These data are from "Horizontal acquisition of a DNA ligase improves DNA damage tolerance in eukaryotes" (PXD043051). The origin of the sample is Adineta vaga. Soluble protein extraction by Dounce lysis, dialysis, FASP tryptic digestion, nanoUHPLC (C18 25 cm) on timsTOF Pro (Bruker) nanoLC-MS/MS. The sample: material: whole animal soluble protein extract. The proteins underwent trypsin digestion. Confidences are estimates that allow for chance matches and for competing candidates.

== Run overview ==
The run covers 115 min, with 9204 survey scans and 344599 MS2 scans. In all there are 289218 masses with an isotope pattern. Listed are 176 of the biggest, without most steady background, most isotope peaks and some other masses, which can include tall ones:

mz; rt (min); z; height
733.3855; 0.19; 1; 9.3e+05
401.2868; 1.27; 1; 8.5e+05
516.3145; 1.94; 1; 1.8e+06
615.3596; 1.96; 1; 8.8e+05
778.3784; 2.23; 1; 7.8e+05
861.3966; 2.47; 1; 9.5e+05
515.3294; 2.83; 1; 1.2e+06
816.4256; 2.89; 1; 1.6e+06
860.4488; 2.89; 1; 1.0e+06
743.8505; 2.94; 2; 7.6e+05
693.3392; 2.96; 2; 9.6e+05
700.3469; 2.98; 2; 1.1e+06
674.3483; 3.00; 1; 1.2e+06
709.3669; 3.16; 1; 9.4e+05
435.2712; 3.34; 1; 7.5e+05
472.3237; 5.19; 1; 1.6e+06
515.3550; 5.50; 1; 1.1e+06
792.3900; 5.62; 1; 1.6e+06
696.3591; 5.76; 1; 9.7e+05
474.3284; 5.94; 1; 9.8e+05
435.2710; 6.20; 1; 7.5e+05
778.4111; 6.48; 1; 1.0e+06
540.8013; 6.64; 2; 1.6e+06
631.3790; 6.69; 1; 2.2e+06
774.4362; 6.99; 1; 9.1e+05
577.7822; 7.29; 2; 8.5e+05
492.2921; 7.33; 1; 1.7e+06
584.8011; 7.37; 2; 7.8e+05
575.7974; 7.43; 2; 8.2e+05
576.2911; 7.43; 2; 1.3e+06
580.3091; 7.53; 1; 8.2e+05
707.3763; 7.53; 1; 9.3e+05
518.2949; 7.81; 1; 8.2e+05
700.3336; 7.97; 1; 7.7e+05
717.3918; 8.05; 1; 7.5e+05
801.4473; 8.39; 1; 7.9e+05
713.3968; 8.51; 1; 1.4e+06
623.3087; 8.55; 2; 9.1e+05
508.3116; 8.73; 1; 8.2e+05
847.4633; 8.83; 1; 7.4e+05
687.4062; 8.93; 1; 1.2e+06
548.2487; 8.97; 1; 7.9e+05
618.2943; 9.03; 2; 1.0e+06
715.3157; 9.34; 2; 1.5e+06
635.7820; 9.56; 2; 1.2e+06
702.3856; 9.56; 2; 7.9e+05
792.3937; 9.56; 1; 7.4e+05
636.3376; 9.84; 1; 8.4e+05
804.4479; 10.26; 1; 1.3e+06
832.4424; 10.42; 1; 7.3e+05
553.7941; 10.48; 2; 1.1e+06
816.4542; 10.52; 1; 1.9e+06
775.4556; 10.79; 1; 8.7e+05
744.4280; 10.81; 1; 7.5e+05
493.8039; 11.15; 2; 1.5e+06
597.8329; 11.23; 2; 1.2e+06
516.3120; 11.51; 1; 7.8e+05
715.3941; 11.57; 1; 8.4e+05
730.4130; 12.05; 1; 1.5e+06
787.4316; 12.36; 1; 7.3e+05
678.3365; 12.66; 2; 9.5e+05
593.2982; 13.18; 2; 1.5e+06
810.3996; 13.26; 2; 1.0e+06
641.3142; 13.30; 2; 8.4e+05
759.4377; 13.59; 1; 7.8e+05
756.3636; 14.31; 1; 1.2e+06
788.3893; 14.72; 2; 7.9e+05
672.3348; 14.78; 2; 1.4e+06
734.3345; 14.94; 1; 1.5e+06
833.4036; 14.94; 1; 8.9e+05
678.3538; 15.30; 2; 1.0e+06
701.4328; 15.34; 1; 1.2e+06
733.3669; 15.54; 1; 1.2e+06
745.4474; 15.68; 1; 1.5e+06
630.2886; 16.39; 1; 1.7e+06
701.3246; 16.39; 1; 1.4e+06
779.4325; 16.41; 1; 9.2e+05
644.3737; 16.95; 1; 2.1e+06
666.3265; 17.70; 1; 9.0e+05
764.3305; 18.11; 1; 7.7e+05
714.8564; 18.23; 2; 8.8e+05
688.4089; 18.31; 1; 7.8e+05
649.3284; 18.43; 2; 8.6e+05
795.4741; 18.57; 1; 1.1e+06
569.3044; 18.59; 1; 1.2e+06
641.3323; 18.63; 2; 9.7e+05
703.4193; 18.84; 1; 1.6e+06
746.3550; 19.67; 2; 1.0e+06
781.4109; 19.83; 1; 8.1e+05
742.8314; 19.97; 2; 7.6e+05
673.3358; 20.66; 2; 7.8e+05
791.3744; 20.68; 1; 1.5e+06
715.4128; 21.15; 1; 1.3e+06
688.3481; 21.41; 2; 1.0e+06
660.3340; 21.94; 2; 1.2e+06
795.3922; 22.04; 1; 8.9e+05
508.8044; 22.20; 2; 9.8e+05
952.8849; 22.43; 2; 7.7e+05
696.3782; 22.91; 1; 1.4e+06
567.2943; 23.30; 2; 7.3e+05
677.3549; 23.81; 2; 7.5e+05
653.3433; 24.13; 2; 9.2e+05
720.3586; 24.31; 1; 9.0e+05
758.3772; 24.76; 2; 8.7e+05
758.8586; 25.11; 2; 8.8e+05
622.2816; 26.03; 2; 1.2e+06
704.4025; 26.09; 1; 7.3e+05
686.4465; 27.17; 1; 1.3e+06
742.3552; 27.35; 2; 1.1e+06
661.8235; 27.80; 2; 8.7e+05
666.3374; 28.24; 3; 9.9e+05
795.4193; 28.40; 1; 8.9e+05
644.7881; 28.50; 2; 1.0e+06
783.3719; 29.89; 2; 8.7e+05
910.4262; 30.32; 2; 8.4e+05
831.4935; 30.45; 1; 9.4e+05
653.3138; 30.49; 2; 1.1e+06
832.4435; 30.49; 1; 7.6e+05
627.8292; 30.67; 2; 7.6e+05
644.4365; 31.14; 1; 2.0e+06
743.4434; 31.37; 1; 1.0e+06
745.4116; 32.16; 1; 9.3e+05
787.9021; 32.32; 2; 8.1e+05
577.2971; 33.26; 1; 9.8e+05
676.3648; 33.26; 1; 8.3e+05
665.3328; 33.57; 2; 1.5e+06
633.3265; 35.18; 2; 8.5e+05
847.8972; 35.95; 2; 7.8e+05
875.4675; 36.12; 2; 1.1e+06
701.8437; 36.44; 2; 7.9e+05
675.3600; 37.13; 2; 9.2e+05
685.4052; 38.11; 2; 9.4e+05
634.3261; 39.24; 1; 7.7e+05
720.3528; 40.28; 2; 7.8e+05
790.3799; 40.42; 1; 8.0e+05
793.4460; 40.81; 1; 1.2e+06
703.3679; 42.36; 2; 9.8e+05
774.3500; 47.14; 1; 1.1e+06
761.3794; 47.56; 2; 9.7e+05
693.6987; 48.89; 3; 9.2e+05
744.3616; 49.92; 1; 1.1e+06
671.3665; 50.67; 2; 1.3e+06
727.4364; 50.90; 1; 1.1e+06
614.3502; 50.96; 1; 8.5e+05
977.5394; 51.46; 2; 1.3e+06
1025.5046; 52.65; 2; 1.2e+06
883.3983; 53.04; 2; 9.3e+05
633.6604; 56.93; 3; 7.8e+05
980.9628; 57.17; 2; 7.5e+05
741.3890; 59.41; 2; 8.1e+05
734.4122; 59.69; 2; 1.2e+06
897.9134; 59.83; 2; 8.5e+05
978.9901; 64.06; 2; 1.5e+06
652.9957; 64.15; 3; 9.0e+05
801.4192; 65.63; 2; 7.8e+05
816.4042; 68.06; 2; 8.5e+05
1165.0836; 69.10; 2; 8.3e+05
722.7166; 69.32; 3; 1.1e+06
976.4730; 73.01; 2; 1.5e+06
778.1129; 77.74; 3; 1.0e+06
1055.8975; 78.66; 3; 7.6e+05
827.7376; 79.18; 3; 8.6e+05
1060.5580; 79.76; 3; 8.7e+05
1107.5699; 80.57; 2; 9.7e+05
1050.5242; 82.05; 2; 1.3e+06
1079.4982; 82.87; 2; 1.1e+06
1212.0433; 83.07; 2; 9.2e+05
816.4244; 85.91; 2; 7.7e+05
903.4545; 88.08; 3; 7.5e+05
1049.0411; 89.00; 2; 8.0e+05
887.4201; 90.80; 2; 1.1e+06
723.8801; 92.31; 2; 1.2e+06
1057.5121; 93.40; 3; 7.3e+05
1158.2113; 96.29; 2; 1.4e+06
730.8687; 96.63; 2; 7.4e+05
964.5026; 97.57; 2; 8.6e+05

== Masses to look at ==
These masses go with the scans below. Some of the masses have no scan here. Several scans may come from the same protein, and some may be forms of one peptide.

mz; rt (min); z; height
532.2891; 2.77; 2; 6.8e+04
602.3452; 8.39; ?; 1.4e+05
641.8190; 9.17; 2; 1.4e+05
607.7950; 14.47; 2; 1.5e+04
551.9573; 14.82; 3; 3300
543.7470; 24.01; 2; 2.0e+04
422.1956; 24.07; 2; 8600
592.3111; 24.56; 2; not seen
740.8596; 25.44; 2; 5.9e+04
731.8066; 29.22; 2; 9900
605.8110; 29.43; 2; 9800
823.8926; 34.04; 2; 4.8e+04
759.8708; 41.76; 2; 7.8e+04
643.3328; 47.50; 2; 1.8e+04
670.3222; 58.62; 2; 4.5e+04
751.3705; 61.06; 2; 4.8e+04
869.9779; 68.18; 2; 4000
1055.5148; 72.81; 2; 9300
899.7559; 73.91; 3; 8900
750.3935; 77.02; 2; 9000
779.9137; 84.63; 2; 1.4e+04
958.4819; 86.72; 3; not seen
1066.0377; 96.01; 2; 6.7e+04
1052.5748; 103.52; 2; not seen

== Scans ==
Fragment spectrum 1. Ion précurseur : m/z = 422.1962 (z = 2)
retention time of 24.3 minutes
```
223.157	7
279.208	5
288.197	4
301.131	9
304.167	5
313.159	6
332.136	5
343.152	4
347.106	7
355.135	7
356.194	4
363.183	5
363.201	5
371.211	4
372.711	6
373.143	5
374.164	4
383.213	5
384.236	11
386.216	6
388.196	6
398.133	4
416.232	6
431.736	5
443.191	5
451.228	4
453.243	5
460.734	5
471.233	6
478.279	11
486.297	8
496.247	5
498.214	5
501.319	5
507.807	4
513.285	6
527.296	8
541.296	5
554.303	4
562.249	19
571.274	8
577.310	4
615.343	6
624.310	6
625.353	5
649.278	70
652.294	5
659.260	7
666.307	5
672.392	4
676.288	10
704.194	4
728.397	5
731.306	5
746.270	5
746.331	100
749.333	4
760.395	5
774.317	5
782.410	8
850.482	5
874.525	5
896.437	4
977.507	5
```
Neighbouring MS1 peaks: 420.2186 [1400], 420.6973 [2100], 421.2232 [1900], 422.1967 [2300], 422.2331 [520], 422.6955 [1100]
Peak assignments: 304.167 y2 | 562.249 y4 | 649.278 y5 | 746.331 y6
Ranking:
1. PPSEEER (probable, 95%)
From: Uncharacterized protein (XAT740_LOCUS20904, A0A814SPM9, Adineta ricciae)

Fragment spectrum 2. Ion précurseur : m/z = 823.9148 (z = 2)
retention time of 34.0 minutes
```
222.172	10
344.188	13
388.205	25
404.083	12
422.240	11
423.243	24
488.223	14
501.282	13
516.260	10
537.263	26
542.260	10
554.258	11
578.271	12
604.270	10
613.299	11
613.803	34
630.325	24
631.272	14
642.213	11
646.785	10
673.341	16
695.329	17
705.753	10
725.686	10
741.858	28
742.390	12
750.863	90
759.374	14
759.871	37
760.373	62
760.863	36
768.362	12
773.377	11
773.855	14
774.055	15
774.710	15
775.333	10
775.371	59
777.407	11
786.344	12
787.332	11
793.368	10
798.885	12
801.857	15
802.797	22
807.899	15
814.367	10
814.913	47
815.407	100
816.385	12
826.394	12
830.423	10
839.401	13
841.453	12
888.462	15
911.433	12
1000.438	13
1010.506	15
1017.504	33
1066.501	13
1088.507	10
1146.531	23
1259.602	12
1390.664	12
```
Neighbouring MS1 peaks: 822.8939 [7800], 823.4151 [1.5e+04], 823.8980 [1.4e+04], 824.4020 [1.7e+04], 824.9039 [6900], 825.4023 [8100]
Peak assignments: 388.205 b3 | 422.240 y3 | 501.282 b4 | 537.263 y4 | 613.299 b10++ | 630.325 b5 | 741.858 b12-H2O++ | 750.863 b12++ | 759.374 b6 | 759.871 y12++ | 760.373 y12++ isotope | 775.371 y6 | 814.913 precursor-H2O++ | 815.407 precursor-NH3++ | 888.462 y7 | 1017.504 y8 | 1146.531 y9 | 1259.602 y10 | 1390.664 y11
Ranking:
1. KQMIEELHTDFQK (secure, 99%)
From: Uncharacterized protein (XAT740_LOCUS20904, A0A814SPM9, Adineta ricciae)

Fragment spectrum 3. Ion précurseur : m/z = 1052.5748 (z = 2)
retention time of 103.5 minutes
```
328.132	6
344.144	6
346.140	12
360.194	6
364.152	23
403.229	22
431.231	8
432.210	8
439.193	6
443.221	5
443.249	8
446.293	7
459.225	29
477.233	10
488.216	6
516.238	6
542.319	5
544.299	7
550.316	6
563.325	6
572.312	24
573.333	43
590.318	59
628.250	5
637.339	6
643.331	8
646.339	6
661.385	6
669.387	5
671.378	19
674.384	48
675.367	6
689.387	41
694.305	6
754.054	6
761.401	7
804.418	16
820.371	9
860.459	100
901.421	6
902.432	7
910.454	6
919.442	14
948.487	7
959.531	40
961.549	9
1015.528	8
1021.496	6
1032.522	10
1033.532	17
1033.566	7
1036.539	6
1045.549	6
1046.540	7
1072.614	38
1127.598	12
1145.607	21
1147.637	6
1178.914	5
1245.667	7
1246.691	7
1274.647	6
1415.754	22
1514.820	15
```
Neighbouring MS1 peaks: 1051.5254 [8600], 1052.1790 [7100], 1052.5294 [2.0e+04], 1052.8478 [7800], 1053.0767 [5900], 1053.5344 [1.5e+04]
Peak assignments: 344.144 internal DDL | 346.140 b3-H2O | 364.152 b3 | 459.225 b4-H2O | 477.233 b4 | 572.312 b5-H2O | 590.318 b5 | 671.378 b6-H2O | 674.384 y6 | 689.387 b6 | 804.418 b7 | 860.459 y7 | 901.421 b8-H2O | 902.432 b8-H2O isotope | 919.442 b8 | 959.531 y8 | 1032.522 b9 | 1072.614 y9 | 1127.598 b10-H2O | 1145.607 b10 | 1415.754 y12 | 1514.820 y13
Ranking:
1. EFSLLVDDLLVWT[+27.9949]GILDK (outside chance, 30%)
2. EFSLLVDDLLVWTGILDK[+27.9949] (outside chance, 10%)
From: KATNIP domain-containing protein (EDS130_LOCUS13154, A0A814EDT7, Adineta ricciae), if the peptide is right

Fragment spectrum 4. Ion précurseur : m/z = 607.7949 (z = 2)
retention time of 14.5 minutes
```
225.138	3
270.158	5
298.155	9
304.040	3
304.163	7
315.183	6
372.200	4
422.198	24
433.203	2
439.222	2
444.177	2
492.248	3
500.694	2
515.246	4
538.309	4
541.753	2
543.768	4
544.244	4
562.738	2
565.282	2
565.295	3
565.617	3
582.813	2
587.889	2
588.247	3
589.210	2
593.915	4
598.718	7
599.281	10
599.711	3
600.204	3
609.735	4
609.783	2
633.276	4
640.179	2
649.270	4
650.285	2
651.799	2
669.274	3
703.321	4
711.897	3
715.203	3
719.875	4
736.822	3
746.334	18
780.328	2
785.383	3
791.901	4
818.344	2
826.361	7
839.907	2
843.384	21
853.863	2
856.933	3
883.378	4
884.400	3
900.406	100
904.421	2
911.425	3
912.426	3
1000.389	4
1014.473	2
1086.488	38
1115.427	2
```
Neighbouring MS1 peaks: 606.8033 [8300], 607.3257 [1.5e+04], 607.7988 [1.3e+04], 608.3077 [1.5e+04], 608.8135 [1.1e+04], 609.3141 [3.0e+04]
Against scan 1, this peptide measures about 371.20 Da heavier. The peaks in common include scan 1's y2, y5 and y6.
Peak assignments: 298.155 b2-NH3 | 304.163 y2 | 315.183 b2 | 372.200 b3 | 422.198 y7++ | 433.203 y3 | 544.244 y4-H2O | 599.281 precursor-NH3++ | 649.270 y5 | 669.274 internal PPSEEE | 746.334 y6 | 826.361 y7-NH3 | 843.384 y7 | 883.378 y8-NH3 | 900.406 y8 | 911.425 b8 | 912.426 b8 isotope | 1086.488 y9
Ranking:
1. KWGPPSEEER (secure, 99%)
From: Uncharacterized protein (XAT740_LOCUS20904, A0A814SPM9, Adineta ricciae)

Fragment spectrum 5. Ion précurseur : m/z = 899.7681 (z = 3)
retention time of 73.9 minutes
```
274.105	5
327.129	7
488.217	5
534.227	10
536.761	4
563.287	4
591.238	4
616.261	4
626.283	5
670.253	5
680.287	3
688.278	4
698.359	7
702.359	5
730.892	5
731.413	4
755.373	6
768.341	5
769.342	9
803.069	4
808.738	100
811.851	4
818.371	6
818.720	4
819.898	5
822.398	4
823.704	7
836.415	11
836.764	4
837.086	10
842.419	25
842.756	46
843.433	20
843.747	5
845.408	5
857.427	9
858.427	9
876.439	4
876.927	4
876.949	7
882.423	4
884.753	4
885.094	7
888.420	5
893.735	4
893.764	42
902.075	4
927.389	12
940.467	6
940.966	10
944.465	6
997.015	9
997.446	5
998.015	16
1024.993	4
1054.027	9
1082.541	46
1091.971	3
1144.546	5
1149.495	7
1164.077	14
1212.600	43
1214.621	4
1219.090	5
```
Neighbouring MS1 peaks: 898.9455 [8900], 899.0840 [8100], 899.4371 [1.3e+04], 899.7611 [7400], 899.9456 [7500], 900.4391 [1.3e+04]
Peak assignments: 534.227 b4 | 591.238 b5 | 818.371 b7 | 893.764 precursor-H2O+++ | 940.467 y15++ | 940.966 y15++ isotope | 997.015 y16++ | 1054.027 y17++ | 1082.541 y18++
Ranking:
1. EQEFGNITDLQKRPHELEDQDR (outside chance, 35%)
From: Phosphoglycerate mutase-like protein (IZO911_LOCUS38972, A0A819KEL6, Adineta steineri), if the peptide is right

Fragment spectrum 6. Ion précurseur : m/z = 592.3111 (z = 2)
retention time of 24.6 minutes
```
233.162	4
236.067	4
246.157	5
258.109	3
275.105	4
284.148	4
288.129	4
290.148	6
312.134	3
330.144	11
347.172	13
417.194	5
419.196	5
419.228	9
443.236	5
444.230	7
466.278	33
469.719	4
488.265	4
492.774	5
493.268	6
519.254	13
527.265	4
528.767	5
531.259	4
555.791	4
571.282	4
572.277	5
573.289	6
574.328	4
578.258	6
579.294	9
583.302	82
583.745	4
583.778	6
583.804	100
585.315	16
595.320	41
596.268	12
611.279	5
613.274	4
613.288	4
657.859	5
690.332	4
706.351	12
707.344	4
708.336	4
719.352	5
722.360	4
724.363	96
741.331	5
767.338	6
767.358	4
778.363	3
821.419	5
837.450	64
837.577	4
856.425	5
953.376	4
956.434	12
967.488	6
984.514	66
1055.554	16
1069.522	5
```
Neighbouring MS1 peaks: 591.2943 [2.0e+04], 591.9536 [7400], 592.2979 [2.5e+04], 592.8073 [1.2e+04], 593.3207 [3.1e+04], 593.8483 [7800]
Peak assignments: 330.144 b3-NH3 | 347.172 b3 | 419.228 y6++ | 466.278 y3 | 519.254 b8++ | 572.277 b5-NH3 | 578.258 internal EEYR | 583.302 precursor-H2O++ | 583.804 precursor-H2O++ isotope | 595.320 y4 | 706.351 y5-H2O | 707.344 y5-NH3 | 724.363 y5 | 837.450 y6 | 967.488 y7-NH3 | 984.514 y7 | 1055.554 y8
Ranking:
1. QAFLEEYRK (secure, 99%)
From: Uncharacterized protein (XAT740_LOCUS20904, A0A814SPM9, Adineta ricciae)

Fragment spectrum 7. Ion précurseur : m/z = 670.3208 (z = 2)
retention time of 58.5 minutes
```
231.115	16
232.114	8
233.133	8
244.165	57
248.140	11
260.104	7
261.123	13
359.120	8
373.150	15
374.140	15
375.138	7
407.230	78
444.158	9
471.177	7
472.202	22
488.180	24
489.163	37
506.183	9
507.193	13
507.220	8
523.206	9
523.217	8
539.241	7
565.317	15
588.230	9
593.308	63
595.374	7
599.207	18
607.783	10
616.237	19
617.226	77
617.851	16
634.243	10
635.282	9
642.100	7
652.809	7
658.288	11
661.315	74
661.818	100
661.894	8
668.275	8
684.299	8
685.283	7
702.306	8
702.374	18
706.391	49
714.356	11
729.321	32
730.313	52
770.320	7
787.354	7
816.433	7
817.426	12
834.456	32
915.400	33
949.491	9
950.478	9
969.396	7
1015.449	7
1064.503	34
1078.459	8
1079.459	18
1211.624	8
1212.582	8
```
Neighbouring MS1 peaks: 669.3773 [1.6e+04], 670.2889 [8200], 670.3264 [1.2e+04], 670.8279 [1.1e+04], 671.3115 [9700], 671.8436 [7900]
Peak assignments: none made
Ranking: no peptide assigned

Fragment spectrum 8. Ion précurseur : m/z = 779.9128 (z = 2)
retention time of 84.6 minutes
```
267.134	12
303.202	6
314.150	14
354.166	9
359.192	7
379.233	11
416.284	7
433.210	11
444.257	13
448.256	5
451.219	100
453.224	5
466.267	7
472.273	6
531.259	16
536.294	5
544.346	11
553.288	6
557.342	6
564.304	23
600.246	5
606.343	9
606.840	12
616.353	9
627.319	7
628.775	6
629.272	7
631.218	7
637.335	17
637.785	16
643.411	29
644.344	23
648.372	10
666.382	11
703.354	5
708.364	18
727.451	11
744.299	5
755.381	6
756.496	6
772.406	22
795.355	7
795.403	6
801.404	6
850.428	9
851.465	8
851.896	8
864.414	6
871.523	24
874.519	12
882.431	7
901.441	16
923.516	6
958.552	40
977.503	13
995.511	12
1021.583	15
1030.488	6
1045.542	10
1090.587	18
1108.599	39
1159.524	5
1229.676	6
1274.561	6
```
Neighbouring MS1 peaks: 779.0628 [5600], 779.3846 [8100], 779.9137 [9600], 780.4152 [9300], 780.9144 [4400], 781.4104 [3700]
Peak assignments: 444.257 y4 | 557.342 y5 | 727.451 y7 | 874.519 y8 | 1021.583 y9
Ranking:
1. TSSYVFFGLLPTAR (probable, 85%)
From: Uncharacterized protein (EDS130_LOCUS11714, A0A814CEA4, Adineta ricciae)

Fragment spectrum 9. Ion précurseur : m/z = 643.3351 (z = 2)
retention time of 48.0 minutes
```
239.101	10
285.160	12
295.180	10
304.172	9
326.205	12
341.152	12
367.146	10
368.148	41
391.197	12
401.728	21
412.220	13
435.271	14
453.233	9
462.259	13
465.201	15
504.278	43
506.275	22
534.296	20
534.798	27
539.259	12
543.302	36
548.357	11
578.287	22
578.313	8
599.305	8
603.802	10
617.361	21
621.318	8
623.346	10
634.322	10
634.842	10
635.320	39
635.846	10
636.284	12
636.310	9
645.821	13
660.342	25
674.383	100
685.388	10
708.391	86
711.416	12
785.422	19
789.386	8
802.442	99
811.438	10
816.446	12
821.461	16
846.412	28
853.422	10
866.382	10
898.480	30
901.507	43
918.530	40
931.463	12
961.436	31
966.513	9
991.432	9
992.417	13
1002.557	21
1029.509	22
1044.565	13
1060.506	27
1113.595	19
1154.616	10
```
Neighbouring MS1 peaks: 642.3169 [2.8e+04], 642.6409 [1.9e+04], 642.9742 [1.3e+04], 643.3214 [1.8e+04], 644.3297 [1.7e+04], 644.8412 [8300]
Peak assignments: none made
Ranking: unidentified

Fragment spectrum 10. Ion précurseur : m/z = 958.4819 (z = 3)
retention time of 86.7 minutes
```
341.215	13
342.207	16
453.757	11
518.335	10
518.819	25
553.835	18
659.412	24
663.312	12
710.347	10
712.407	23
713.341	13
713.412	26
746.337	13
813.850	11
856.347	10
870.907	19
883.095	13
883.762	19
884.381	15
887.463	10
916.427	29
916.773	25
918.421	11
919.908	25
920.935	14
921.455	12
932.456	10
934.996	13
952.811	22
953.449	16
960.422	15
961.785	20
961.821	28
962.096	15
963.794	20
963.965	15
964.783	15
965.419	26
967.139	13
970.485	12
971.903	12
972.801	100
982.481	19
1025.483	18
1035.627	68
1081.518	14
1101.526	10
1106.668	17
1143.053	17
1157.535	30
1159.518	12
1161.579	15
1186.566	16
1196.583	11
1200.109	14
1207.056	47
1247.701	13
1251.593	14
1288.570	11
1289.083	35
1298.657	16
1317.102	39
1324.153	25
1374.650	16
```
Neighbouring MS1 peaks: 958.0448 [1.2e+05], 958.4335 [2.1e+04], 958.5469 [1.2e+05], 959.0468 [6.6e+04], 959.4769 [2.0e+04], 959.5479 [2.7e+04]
Peak assignments: 553.835 y10++ | 712.407 y6 | 883.095 y24+++ | 919.908 b17++ | 952.811 precursor-NH3+++ | 1035.627 y9 | 1081.518 b20++ | 1106.668 y10
Ranking:
1. LIDGENDDIDGSHSWIAPILPNVINR (uncertain, 60%)
From: a variant or close relative of KATNIP domain-containing protein (EDS130_LOCUS13154, A0A814EDT7, Adineta ricciae), if the peptide is right

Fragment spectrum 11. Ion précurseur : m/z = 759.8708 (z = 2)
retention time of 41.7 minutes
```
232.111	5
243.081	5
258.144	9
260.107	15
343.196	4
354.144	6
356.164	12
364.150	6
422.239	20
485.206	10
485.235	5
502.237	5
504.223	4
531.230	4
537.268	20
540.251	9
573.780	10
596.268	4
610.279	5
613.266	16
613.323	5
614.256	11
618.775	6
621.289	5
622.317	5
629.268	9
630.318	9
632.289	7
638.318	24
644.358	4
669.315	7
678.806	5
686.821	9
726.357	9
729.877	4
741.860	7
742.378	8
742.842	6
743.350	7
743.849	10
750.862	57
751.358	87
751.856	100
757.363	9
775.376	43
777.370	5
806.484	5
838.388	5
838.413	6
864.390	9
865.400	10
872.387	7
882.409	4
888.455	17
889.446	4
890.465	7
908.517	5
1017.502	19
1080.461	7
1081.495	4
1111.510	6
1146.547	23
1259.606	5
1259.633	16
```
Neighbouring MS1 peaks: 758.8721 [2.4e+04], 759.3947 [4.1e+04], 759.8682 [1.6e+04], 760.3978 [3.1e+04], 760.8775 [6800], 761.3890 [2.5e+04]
Against scan 2, this peptide measures about 128.09 Da lighter. The peaks in common include scan 2's y3, y4, y6, y7, y8 and y9. Shifted by that mass, divided by the ion's charge: that scan's b5 to 502.237 (b4 here), b12++ to 686.821 (b11++ here).
Peak assignments: 232.111 a2 | 243.081 b2-NH3 | 258.144 y2-NH3 | 260.107 b2 | 354.144 internal HTD | 356.164 b3-NH3 | 364.150 internal TDF | 422.239 y3 | 485.206 b4-NH3 | 502.237 b4 | 537.268 y4 | 540.251 b9-H2O++ | 573.780 y9++ | 613.266 b5-H2O | 614.256 b5-NH3 | 621.289 y5-NH3 | 630.318 y10++ | 638.318 y5 | 686.821 b11++ | 726.357 b6-H2O | 750.862 precursor-H2O++ | 751.358 precursor-NH3++ | 751.856 precursor-NH3++ isotope | 757.363 y6-H2O | 775.376 y6 | 864.390 b7-NH3 | 888.455 y7 | 1017.502 y8 | 1080.461 b9-NH3 | 1146.547 y9 | 1259.633 y10
Ranking:
1. QMIEELHTDFQK (secure, 99%)
From: Uncharacterized protein (XAT740_LOCUS20904, A0A814SPM9, Adineta ricciae)

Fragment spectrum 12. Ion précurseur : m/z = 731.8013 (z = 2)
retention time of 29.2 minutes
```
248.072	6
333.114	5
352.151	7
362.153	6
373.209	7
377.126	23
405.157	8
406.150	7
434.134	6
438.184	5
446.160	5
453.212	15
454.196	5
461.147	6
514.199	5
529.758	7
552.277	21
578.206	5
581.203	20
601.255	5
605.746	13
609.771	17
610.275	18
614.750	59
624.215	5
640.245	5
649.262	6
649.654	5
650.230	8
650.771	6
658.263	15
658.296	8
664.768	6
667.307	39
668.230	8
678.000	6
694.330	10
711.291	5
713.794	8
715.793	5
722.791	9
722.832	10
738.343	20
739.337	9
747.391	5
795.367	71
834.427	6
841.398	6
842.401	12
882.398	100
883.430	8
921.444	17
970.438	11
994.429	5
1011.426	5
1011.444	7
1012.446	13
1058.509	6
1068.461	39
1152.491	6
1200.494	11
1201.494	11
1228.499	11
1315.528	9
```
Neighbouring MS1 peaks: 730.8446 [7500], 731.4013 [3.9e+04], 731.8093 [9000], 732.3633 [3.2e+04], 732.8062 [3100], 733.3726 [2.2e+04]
Peak assignments: 248.072 internal SC[+57.0215] | 377.126 b3-H2O | 434.134 internal SC[+57.0215]GE | 453.212 y3 | 552.277 y4 | 581.203 b5 | 605.746 y11-H2O++ | 614.750 y11++ | 640.245 a6 | 649.262 y12-H2O++ | 650.230 b6-H2O | 658.263 y12++ | 667.307 y5 | 668.230 b6 | 722.791 precursor-H2O++ | 738.343 y6 | 795.367 y7 | 882.398 y8 | 1011.444 y9 | 1068.461 y10 | 1228.499 y11 | 1315.528 y12
Ranking:
1. FSC[+57.0215]GESGADVYDR (secure, 99%)
From: Phosphoglycerate mutase-like protein (IZO911_LOCUS38972, A0A819KEL6, Adineta steineri)

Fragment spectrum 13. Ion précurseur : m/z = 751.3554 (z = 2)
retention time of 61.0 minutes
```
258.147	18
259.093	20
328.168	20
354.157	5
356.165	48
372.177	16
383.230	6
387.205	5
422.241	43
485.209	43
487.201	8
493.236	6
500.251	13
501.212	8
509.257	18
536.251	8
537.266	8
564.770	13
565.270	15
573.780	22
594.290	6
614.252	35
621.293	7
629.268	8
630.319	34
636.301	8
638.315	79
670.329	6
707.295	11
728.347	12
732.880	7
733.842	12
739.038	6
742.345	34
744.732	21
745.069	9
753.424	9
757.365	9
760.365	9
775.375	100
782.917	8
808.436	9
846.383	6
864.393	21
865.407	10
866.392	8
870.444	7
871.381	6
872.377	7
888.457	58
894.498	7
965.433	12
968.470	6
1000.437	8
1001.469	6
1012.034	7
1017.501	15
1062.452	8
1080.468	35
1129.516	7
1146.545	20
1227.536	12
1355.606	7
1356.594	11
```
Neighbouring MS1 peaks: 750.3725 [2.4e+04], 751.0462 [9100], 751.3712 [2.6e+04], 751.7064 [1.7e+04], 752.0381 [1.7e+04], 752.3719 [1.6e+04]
Against scan 11, this peptide measures about 17.03 Da lighter. Recurring here: scan 11's y4, y5, y6, y7, y8, y9, y9++ and y10++. Shifted by that mass: scan 11's b4 to 485.209.
Peak assignments: 258.147 y2-NH3 | 259.093 internal EE | 328.168 a3 | 356.165 b3 | 372.177 internal IEE | 422.241 y3 | 485.209 b4 | 500.251 y8-H2O++ | 501.212 internal HTDF | 509.257 y8++ | 537.266 y4 | 564.770 y9-H2O++ | 565.270 y9-NH3++ | 573.780 y9++ | 614.252 b5 | 621.293 y5-NH3 | 630.319 y10++ | 638.315 y5 | 742.345 precursor-H2O++ | 757.365 y6-H2O | 775.375 y6 | 846.383 b7-H2O | 864.393 b7 | 870.444 y7-H2O | 888.457 y7 | 965.433 b8 | 1017.501 y8 | 1062.452 b9-H2O | 1080.468 b9 | 1129.516 y9-NH3 | 1146.545 y9 | 1227.536 b10 | 1355.606 b11
Ranking:
1. [-17.0265]-QMIEELHTDFQK (secure, 99%)
From: Uncharacterized protein (XAT740_LOCUS20904, A0A814SPM9, Adineta ricciae)

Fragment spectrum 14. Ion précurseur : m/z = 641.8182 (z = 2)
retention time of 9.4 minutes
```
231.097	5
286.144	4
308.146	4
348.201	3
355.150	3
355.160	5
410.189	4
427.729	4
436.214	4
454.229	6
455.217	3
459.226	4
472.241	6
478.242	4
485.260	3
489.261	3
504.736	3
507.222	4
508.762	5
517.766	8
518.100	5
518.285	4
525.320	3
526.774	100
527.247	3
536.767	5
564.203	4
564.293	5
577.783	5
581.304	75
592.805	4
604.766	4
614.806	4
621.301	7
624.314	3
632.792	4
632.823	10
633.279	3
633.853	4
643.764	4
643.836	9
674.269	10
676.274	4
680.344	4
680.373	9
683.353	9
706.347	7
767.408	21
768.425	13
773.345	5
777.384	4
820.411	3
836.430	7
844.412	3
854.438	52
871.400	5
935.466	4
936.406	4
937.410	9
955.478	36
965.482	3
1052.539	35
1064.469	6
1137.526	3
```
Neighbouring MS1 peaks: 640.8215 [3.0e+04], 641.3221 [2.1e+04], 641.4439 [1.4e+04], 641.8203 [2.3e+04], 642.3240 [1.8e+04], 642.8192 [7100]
Peak assignments: none made
Ranking: none found

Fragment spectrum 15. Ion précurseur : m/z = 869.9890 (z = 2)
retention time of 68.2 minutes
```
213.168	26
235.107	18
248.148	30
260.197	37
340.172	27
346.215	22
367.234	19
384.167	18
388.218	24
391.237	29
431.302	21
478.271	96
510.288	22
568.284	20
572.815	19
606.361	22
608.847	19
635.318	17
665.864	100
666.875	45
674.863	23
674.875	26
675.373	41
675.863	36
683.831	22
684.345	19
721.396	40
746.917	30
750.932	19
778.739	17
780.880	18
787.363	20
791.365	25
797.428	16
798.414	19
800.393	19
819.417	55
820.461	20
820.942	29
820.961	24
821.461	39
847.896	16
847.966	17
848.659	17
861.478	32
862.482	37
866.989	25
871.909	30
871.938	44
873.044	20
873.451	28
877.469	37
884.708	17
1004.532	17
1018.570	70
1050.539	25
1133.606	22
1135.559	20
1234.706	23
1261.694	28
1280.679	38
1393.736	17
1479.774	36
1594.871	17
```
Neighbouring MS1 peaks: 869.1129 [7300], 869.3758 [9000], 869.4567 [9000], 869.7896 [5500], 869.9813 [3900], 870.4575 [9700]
Peak assignments: 260.197 y2 | 346.215 b3 | 391.237 y3 | 478.271 y4 | 572.815 b10-H2O++ | 606.361 b5 | 665.864 b12-H2O++ | 674.863 b12++ | 721.396 b6 | 746.917 y13++ | 820.461 y14++ | 820.961 y14++ isotope | 821.461 y14++ 2nd isotope | 861.478 precursor-NH3++ | 862.482 y8 | 1018.570 y9 | 1133.606 y10 | 1261.694 b11 | 1280.679 y11 | 1393.736 y12 | 1479.774 b13
Ranking:
1. VFVIFDRPTSVSMIK (secure, 99%)
From: KATNIP domain-containing protein (EDS130_LOCUS13154, A0A814EDT7, Adineta ricciae)

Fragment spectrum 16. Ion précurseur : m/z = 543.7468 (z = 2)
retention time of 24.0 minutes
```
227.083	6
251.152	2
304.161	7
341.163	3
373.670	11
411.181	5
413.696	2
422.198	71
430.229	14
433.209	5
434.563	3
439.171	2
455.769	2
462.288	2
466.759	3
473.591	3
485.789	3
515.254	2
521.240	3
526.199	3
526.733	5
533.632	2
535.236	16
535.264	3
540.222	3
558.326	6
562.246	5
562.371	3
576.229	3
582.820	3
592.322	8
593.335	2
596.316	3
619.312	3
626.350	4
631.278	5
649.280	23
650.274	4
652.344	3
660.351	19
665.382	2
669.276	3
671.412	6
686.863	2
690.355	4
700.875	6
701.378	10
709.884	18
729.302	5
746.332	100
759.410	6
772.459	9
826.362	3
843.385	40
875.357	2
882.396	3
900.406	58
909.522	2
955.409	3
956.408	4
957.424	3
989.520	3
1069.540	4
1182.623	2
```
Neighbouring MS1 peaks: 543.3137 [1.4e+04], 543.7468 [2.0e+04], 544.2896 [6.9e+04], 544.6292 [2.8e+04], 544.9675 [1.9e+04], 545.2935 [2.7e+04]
Relative to scan 4, this peptide measures about 128.10 Da lighter. Shared peaks include scan 4's y2, y3, y5, y6, y7, y7++ and y8.
Peak assignments: 304.161 y2 | 341.163 b3 | 373.670 y6++ | 422.198 y7++ | 433.209 y3 | 535.236 precursor-NH3++ | 562.246 y4 | 631.278 y5-H2O | 649.280 y5 | 669.276 internal PPSEEE | 729.302 y6-NH3 | 746.332 y6 | 826.362 y7-NH3 | 843.385 y7 | 882.396 y8-H2O | 900.406 y8
Ranking:
1. WGPPSEEER (secure, 99%)
From: Uncharacterized protein (XAT740_LOCUS20904, A0A814SPM9, Adineta ricciae)

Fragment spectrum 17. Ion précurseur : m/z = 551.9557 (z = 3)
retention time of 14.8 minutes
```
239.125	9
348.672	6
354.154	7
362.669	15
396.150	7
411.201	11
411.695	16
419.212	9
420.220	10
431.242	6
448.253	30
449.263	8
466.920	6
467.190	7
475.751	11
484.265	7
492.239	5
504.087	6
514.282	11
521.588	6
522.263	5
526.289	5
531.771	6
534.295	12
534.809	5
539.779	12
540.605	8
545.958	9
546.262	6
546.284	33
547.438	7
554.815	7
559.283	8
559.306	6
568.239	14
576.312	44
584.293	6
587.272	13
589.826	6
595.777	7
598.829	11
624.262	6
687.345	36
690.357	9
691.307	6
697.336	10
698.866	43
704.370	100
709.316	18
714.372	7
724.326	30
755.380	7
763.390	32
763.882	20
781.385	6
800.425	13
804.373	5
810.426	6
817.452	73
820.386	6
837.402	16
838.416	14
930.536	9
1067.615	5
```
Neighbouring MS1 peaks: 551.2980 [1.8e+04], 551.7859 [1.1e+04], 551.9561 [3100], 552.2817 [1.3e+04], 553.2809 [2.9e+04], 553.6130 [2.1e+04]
Peak assignments: 354.154 b6-NH3++ | 362.669 b6++ | 419.212 b7++ | 448.253 y4 | 475.751 b8++ | 514.282 y9-NH3++ | 539.779 b9++ | 545.958 precursor-H2O+++ | 546.284 precursor-NH3+++ | 559.283 y5-NH3 | 576.312 y5 | 687.345 y6-NH3 | 704.370 y6 | 724.326 b6 | 800.425 y7-NH3 | 817.452 y7 | 820.386 b7-NH3 | 837.402 b7 | 930.536 y8
Ranking:
1. IHTEENLIQQTTAR (probable, 90%)
From: Uncharacterized protein (IZO911_LOCUS18209, A0A819L2D1, Adineta steineri)

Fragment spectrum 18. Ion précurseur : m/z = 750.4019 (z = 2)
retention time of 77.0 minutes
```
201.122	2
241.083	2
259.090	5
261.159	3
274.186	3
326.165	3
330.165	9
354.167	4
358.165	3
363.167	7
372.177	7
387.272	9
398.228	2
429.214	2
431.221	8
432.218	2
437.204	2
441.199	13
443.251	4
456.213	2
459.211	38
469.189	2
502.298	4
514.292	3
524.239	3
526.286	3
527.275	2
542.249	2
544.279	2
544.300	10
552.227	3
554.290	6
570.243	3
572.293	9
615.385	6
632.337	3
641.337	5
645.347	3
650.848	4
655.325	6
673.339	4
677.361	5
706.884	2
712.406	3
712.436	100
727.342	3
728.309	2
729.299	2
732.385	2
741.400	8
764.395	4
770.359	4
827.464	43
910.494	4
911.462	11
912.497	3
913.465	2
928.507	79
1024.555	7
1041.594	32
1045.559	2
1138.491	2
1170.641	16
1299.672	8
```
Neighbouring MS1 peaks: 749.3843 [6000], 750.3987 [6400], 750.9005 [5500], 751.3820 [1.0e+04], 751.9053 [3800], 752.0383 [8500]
Peak assignments: 201.122 b2 | 241.083 internal EE-H2O | 259.090 internal EE | 274.186 y2 | 330.165 b3 | 354.167 internal LEE-H2O | 372.177 internal LEE | 387.272 y3 | 441.199 b4-H2O | 459.211 b4 | 544.300 a5 | 554.290 b5-H2O | 572.293 b5 | 615.385 y5 | 641.337 y11-H2O++ | 645.347 a6 | 655.325 b6-H2O | 673.339 b6 | 706.884 y12++ | 712.436 y6 | 741.400 precursor-H2O++ | 770.359 b7-H2O | 827.464 y7 | 910.494 y8-H2O | 928.507 y8 | 1024.555 y9-NH3 | 1041.594 y9 | 1170.641 y10 | 1299.672 y11
Ranking:
1. SLEELTDPVEIVR (secure, 99%)
From: Uncharacterized protein (EDS130_LOCUS11714, A0A814CEA4, Adineta ricciae)

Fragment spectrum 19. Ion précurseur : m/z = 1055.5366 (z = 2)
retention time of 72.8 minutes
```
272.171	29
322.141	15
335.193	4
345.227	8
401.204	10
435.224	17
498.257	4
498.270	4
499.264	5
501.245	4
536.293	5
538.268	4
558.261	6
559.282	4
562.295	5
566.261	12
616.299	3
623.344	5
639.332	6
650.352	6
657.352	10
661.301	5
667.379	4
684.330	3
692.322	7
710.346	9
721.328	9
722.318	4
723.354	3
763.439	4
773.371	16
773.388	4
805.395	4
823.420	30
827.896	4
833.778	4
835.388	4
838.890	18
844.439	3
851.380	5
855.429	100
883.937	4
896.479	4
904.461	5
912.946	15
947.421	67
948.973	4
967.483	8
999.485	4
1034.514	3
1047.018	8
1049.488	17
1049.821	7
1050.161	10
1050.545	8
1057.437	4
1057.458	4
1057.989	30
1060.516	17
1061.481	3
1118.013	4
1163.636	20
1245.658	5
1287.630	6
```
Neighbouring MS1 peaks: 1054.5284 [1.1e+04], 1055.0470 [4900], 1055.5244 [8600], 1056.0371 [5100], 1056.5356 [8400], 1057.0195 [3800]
Peak assignments: 272.171 y2 | 401.204 b4 | 498.257 b5 | 501.245 y4 | 558.261 y5 | 650.352 internal PPDINI | 692.322 b7-H2O | 710.346 b7 | 721.328 y6 | 805.395 b8-H2O | 823.420 b8 | 855.429 y15++ | 912.946 y16++ | 947.421 y8 | 1047.018 precursor-NH3++ | 1050.545 b10 | 1060.516 y9 | 1163.636 b11 | 1287.630 y11
Ranking:
1. ITADPPDINILPEYGNDPR (secure, 99%)
From: KATNIP domain-containing protein (EDS130_LOCUS13154, A0A814EDT7, Adineta ricciae)

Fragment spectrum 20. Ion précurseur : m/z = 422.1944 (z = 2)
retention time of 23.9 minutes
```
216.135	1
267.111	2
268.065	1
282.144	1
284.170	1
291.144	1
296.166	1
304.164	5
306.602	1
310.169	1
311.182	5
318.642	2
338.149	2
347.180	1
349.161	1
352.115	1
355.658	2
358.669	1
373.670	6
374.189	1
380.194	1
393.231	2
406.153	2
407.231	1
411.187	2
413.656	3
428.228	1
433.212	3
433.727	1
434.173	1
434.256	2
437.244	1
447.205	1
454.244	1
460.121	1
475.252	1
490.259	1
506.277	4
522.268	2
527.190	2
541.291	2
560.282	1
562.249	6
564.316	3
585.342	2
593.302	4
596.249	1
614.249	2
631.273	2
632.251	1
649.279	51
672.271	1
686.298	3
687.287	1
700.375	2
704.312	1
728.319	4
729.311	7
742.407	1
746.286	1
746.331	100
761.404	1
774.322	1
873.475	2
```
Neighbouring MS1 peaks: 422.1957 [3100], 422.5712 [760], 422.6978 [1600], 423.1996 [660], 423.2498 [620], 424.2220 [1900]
Same precursor as scan 1 and at about the same time. Shared peaks include that scan's y2, y4, y5 and y6.
Peak assignments: 282.144 b3 | 304.164 y2 | 373.670 y6++ | 411.187 b4 | 433.212 y3 | 562.249 y4 | 631.273 y5-H2O | 632.251 y5-NH3 | 649.279 y5 | 728.319 y6-H2O | 729.311 y6-NH3 | 746.331 y6
Ranking:
1. PPSEEER (secure, 99%)
From: Uncharacterized protein (XAT740_LOCUS20904, A0A814SPM9, Adineta ricciae)

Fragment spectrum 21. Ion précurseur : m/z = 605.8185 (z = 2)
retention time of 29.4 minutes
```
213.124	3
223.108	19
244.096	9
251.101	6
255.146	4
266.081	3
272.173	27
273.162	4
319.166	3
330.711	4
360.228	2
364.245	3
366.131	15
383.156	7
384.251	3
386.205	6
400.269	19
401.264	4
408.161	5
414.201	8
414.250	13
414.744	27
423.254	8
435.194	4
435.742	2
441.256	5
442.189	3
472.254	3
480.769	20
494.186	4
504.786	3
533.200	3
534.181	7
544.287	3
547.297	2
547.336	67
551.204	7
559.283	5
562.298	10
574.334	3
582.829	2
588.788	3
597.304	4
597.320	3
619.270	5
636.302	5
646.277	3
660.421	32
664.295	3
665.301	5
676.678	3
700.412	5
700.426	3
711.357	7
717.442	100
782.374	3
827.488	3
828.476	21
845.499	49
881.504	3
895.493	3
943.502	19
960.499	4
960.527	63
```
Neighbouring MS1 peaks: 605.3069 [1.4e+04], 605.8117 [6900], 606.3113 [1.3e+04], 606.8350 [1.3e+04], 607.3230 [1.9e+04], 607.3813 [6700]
Peak assignments: 223.108 a2 | 251.101 b2 | 255.146 y2-NH3 | 272.173 y2 | 330.711 y5++ | 366.131 b3 | 400.269 y3 | 414.201 internal DQGL | 414.744 y7-NH3++ | 423.254 y7++ | 472.254 y8-NH3++ | 480.769 y8++ | 494.186 b4 | 533.200 b5-H2O | 534.181 b5-NH3 | 547.336 y4 | 551.204 b5 | 562.298 y9++ | 597.304 precursor-NH3++ | 636.302 a6 | 646.277 b6-H2O | 660.421 y5 | 664.295 b6 | 700.412 y6-NH3 | 717.442 y6 | 828.476 y7-NH3 | 845.499 y7 | 943.502 y8-NH3 | 960.527 y8
Ranking:
1. SYDQGLFKPR (secure, 99%)
From: Uncharacterized protein (EDS130_LOCUS11714, A0A814CEA4, Adineta ricciae)

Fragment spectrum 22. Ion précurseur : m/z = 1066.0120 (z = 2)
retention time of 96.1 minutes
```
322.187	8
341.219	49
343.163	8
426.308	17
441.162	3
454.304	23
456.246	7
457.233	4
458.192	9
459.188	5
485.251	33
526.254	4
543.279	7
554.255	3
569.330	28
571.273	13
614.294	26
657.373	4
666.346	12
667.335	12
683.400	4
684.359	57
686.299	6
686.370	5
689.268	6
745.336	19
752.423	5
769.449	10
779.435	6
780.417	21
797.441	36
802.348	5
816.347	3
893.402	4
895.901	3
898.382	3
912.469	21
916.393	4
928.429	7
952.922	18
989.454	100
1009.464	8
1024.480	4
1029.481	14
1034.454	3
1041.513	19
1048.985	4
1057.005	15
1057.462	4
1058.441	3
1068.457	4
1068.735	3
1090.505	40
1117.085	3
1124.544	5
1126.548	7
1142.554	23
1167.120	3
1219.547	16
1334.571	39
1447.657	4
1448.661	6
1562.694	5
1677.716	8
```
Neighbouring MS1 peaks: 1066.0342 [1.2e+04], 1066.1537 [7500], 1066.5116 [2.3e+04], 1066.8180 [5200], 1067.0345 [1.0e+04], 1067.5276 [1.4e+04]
Peak assignments: 322.187 y2 | 341.219 b3 | 343.163 internal NID | 426.308 a4 | 454.304 b4 | 456.246 internal LNID | 457.233 internal IDDI | 458.192 internal NIDD | 485.251 y3 | 569.330 b5 | 614.294 y4 | 666.346 b6-H2O | 667.335 b6-NH3 | 684.359 b6 | 745.336 y5 | 769.449 a7 | 779.435 b7-H2O | 780.417 b7-NH3 | 797.441 b7 | 895.901 y14++ | 912.469 b8 | 952.922 y15++ | 989.454 y7 | 1009.464 y16++ | 1024.480 b9-NH3 | 1041.513 b9 | 1057.005 precursor-H2O++ | 1090.505 y8 | 1124.544 b10-H2O | 1142.554 b10 | 1219.547 y9 | 1334.571 y10 | 1447.657 y11 | 1448.661 y11 isotope | 1562.694 y12 | 1677.716 y13
Ranking:
1. ILNIDDIDETPFMEYFR (secure, 99%)
From: Uncharacterized protein (EDS130_LOCUS11714, A0A814CEA4, Adineta ricciae)

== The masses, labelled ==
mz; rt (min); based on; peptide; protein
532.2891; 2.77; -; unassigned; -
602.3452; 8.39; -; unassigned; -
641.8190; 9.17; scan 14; unassigned; -
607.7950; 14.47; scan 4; KWGPPSEEER; Uncharacterized protein (A0A814SPM9)
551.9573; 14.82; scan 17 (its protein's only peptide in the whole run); IHTEENLIQQTTAR; Uncharacterized protein (A0A819L2D1) (rests on one peptide)
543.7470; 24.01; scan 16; WGPPSEEER; Uncharacterized protein (A0A814SPM9)
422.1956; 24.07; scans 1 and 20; PPSEEER; Uncharacterized protein (A0A814SPM9)
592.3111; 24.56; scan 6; QAFLEEYRK; Uncharacterized protein (A0A814SPM9)
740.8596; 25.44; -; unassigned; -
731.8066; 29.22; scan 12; FSC[+57.0215]GESGADVYDR; Phosphoglycerate mutase-like protein (A0A819KEL6)
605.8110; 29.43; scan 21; SYDQGLFKPR; Uncharacterized protein (A0A814CEA4)
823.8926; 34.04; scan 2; KQMIEELHTDFQK; Uncharacterized protein (A0A814SPM9)
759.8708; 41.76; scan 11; QMIEELHTDFQK; Uncharacterized protein (A0A814SPM9)
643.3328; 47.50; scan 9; unassigned; -
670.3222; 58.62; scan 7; unassigned; -
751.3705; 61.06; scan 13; [-17.0265]-QMIEELHTDFQK; Uncharacterized protein (A0A814SPM9)
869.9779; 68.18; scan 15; VFVIFDRPTSVSMIK; KATNIP domain-containing protein (A0A814EDT7)
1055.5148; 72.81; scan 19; ITADPPDINILPEYGNDPR; KATNIP domain-containing protein (A0A814EDT7)
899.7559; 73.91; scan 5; EQEFGNITDLQKRPHELEDQDR (only a guess); Phosphoglycerate mutase-like protein (A0A819KEL6), if the peptide is right
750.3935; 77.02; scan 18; SLEELTDPVEIVR; Uncharacterized protein (A0A814CEA4)
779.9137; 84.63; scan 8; TSSYVFFGLLPTAR; Uncharacterized protein (A0A814CEA4)
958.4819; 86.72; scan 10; LIDGENDDIDGSHSWIAPILPNVINR (uncertain); a variant or close relative of KATNIP domain-containing protein (A0A814EDT7), if the peptide is right
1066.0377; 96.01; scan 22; ILNIDDIDETPFMEYFR; Uncharacterized protein (A0A814CEA4)
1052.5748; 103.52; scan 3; EFSLLVDDLLVWT[+27.9949]GILDK (only a guess); KATNIP domain-containing protein (A0A814EDT7), if the peptide is right

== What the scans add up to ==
- Scans 1, 2, 4, 6, 11, 13, 16 and 20: 6 peptides of Uncharacterized protein (XAT740_LOCUS20904, A0A814SPM9, Adineta ricciae). These scans cover residues 19-28, 37-45 and 104-116 of its 192 residues.
- Scans 8, 18, 21 and 22: 4 peptides of Uncharacterized protein (EDS130_LOCUS11714, A0A814CEA4, Adineta ricciae). These scans cover residues 546-568, 875-891 and 893-906 of its 1258 residues.
- Scans 15 and 19: 2 peptides of KATNIP domain-containing protein (EDS130_LOCUS13154, A0A814EDT7, Adineta ricciae). These scans cover residues 382-400 and 845-859 of its 964 residues. Scans 3 and 10 may belong here too.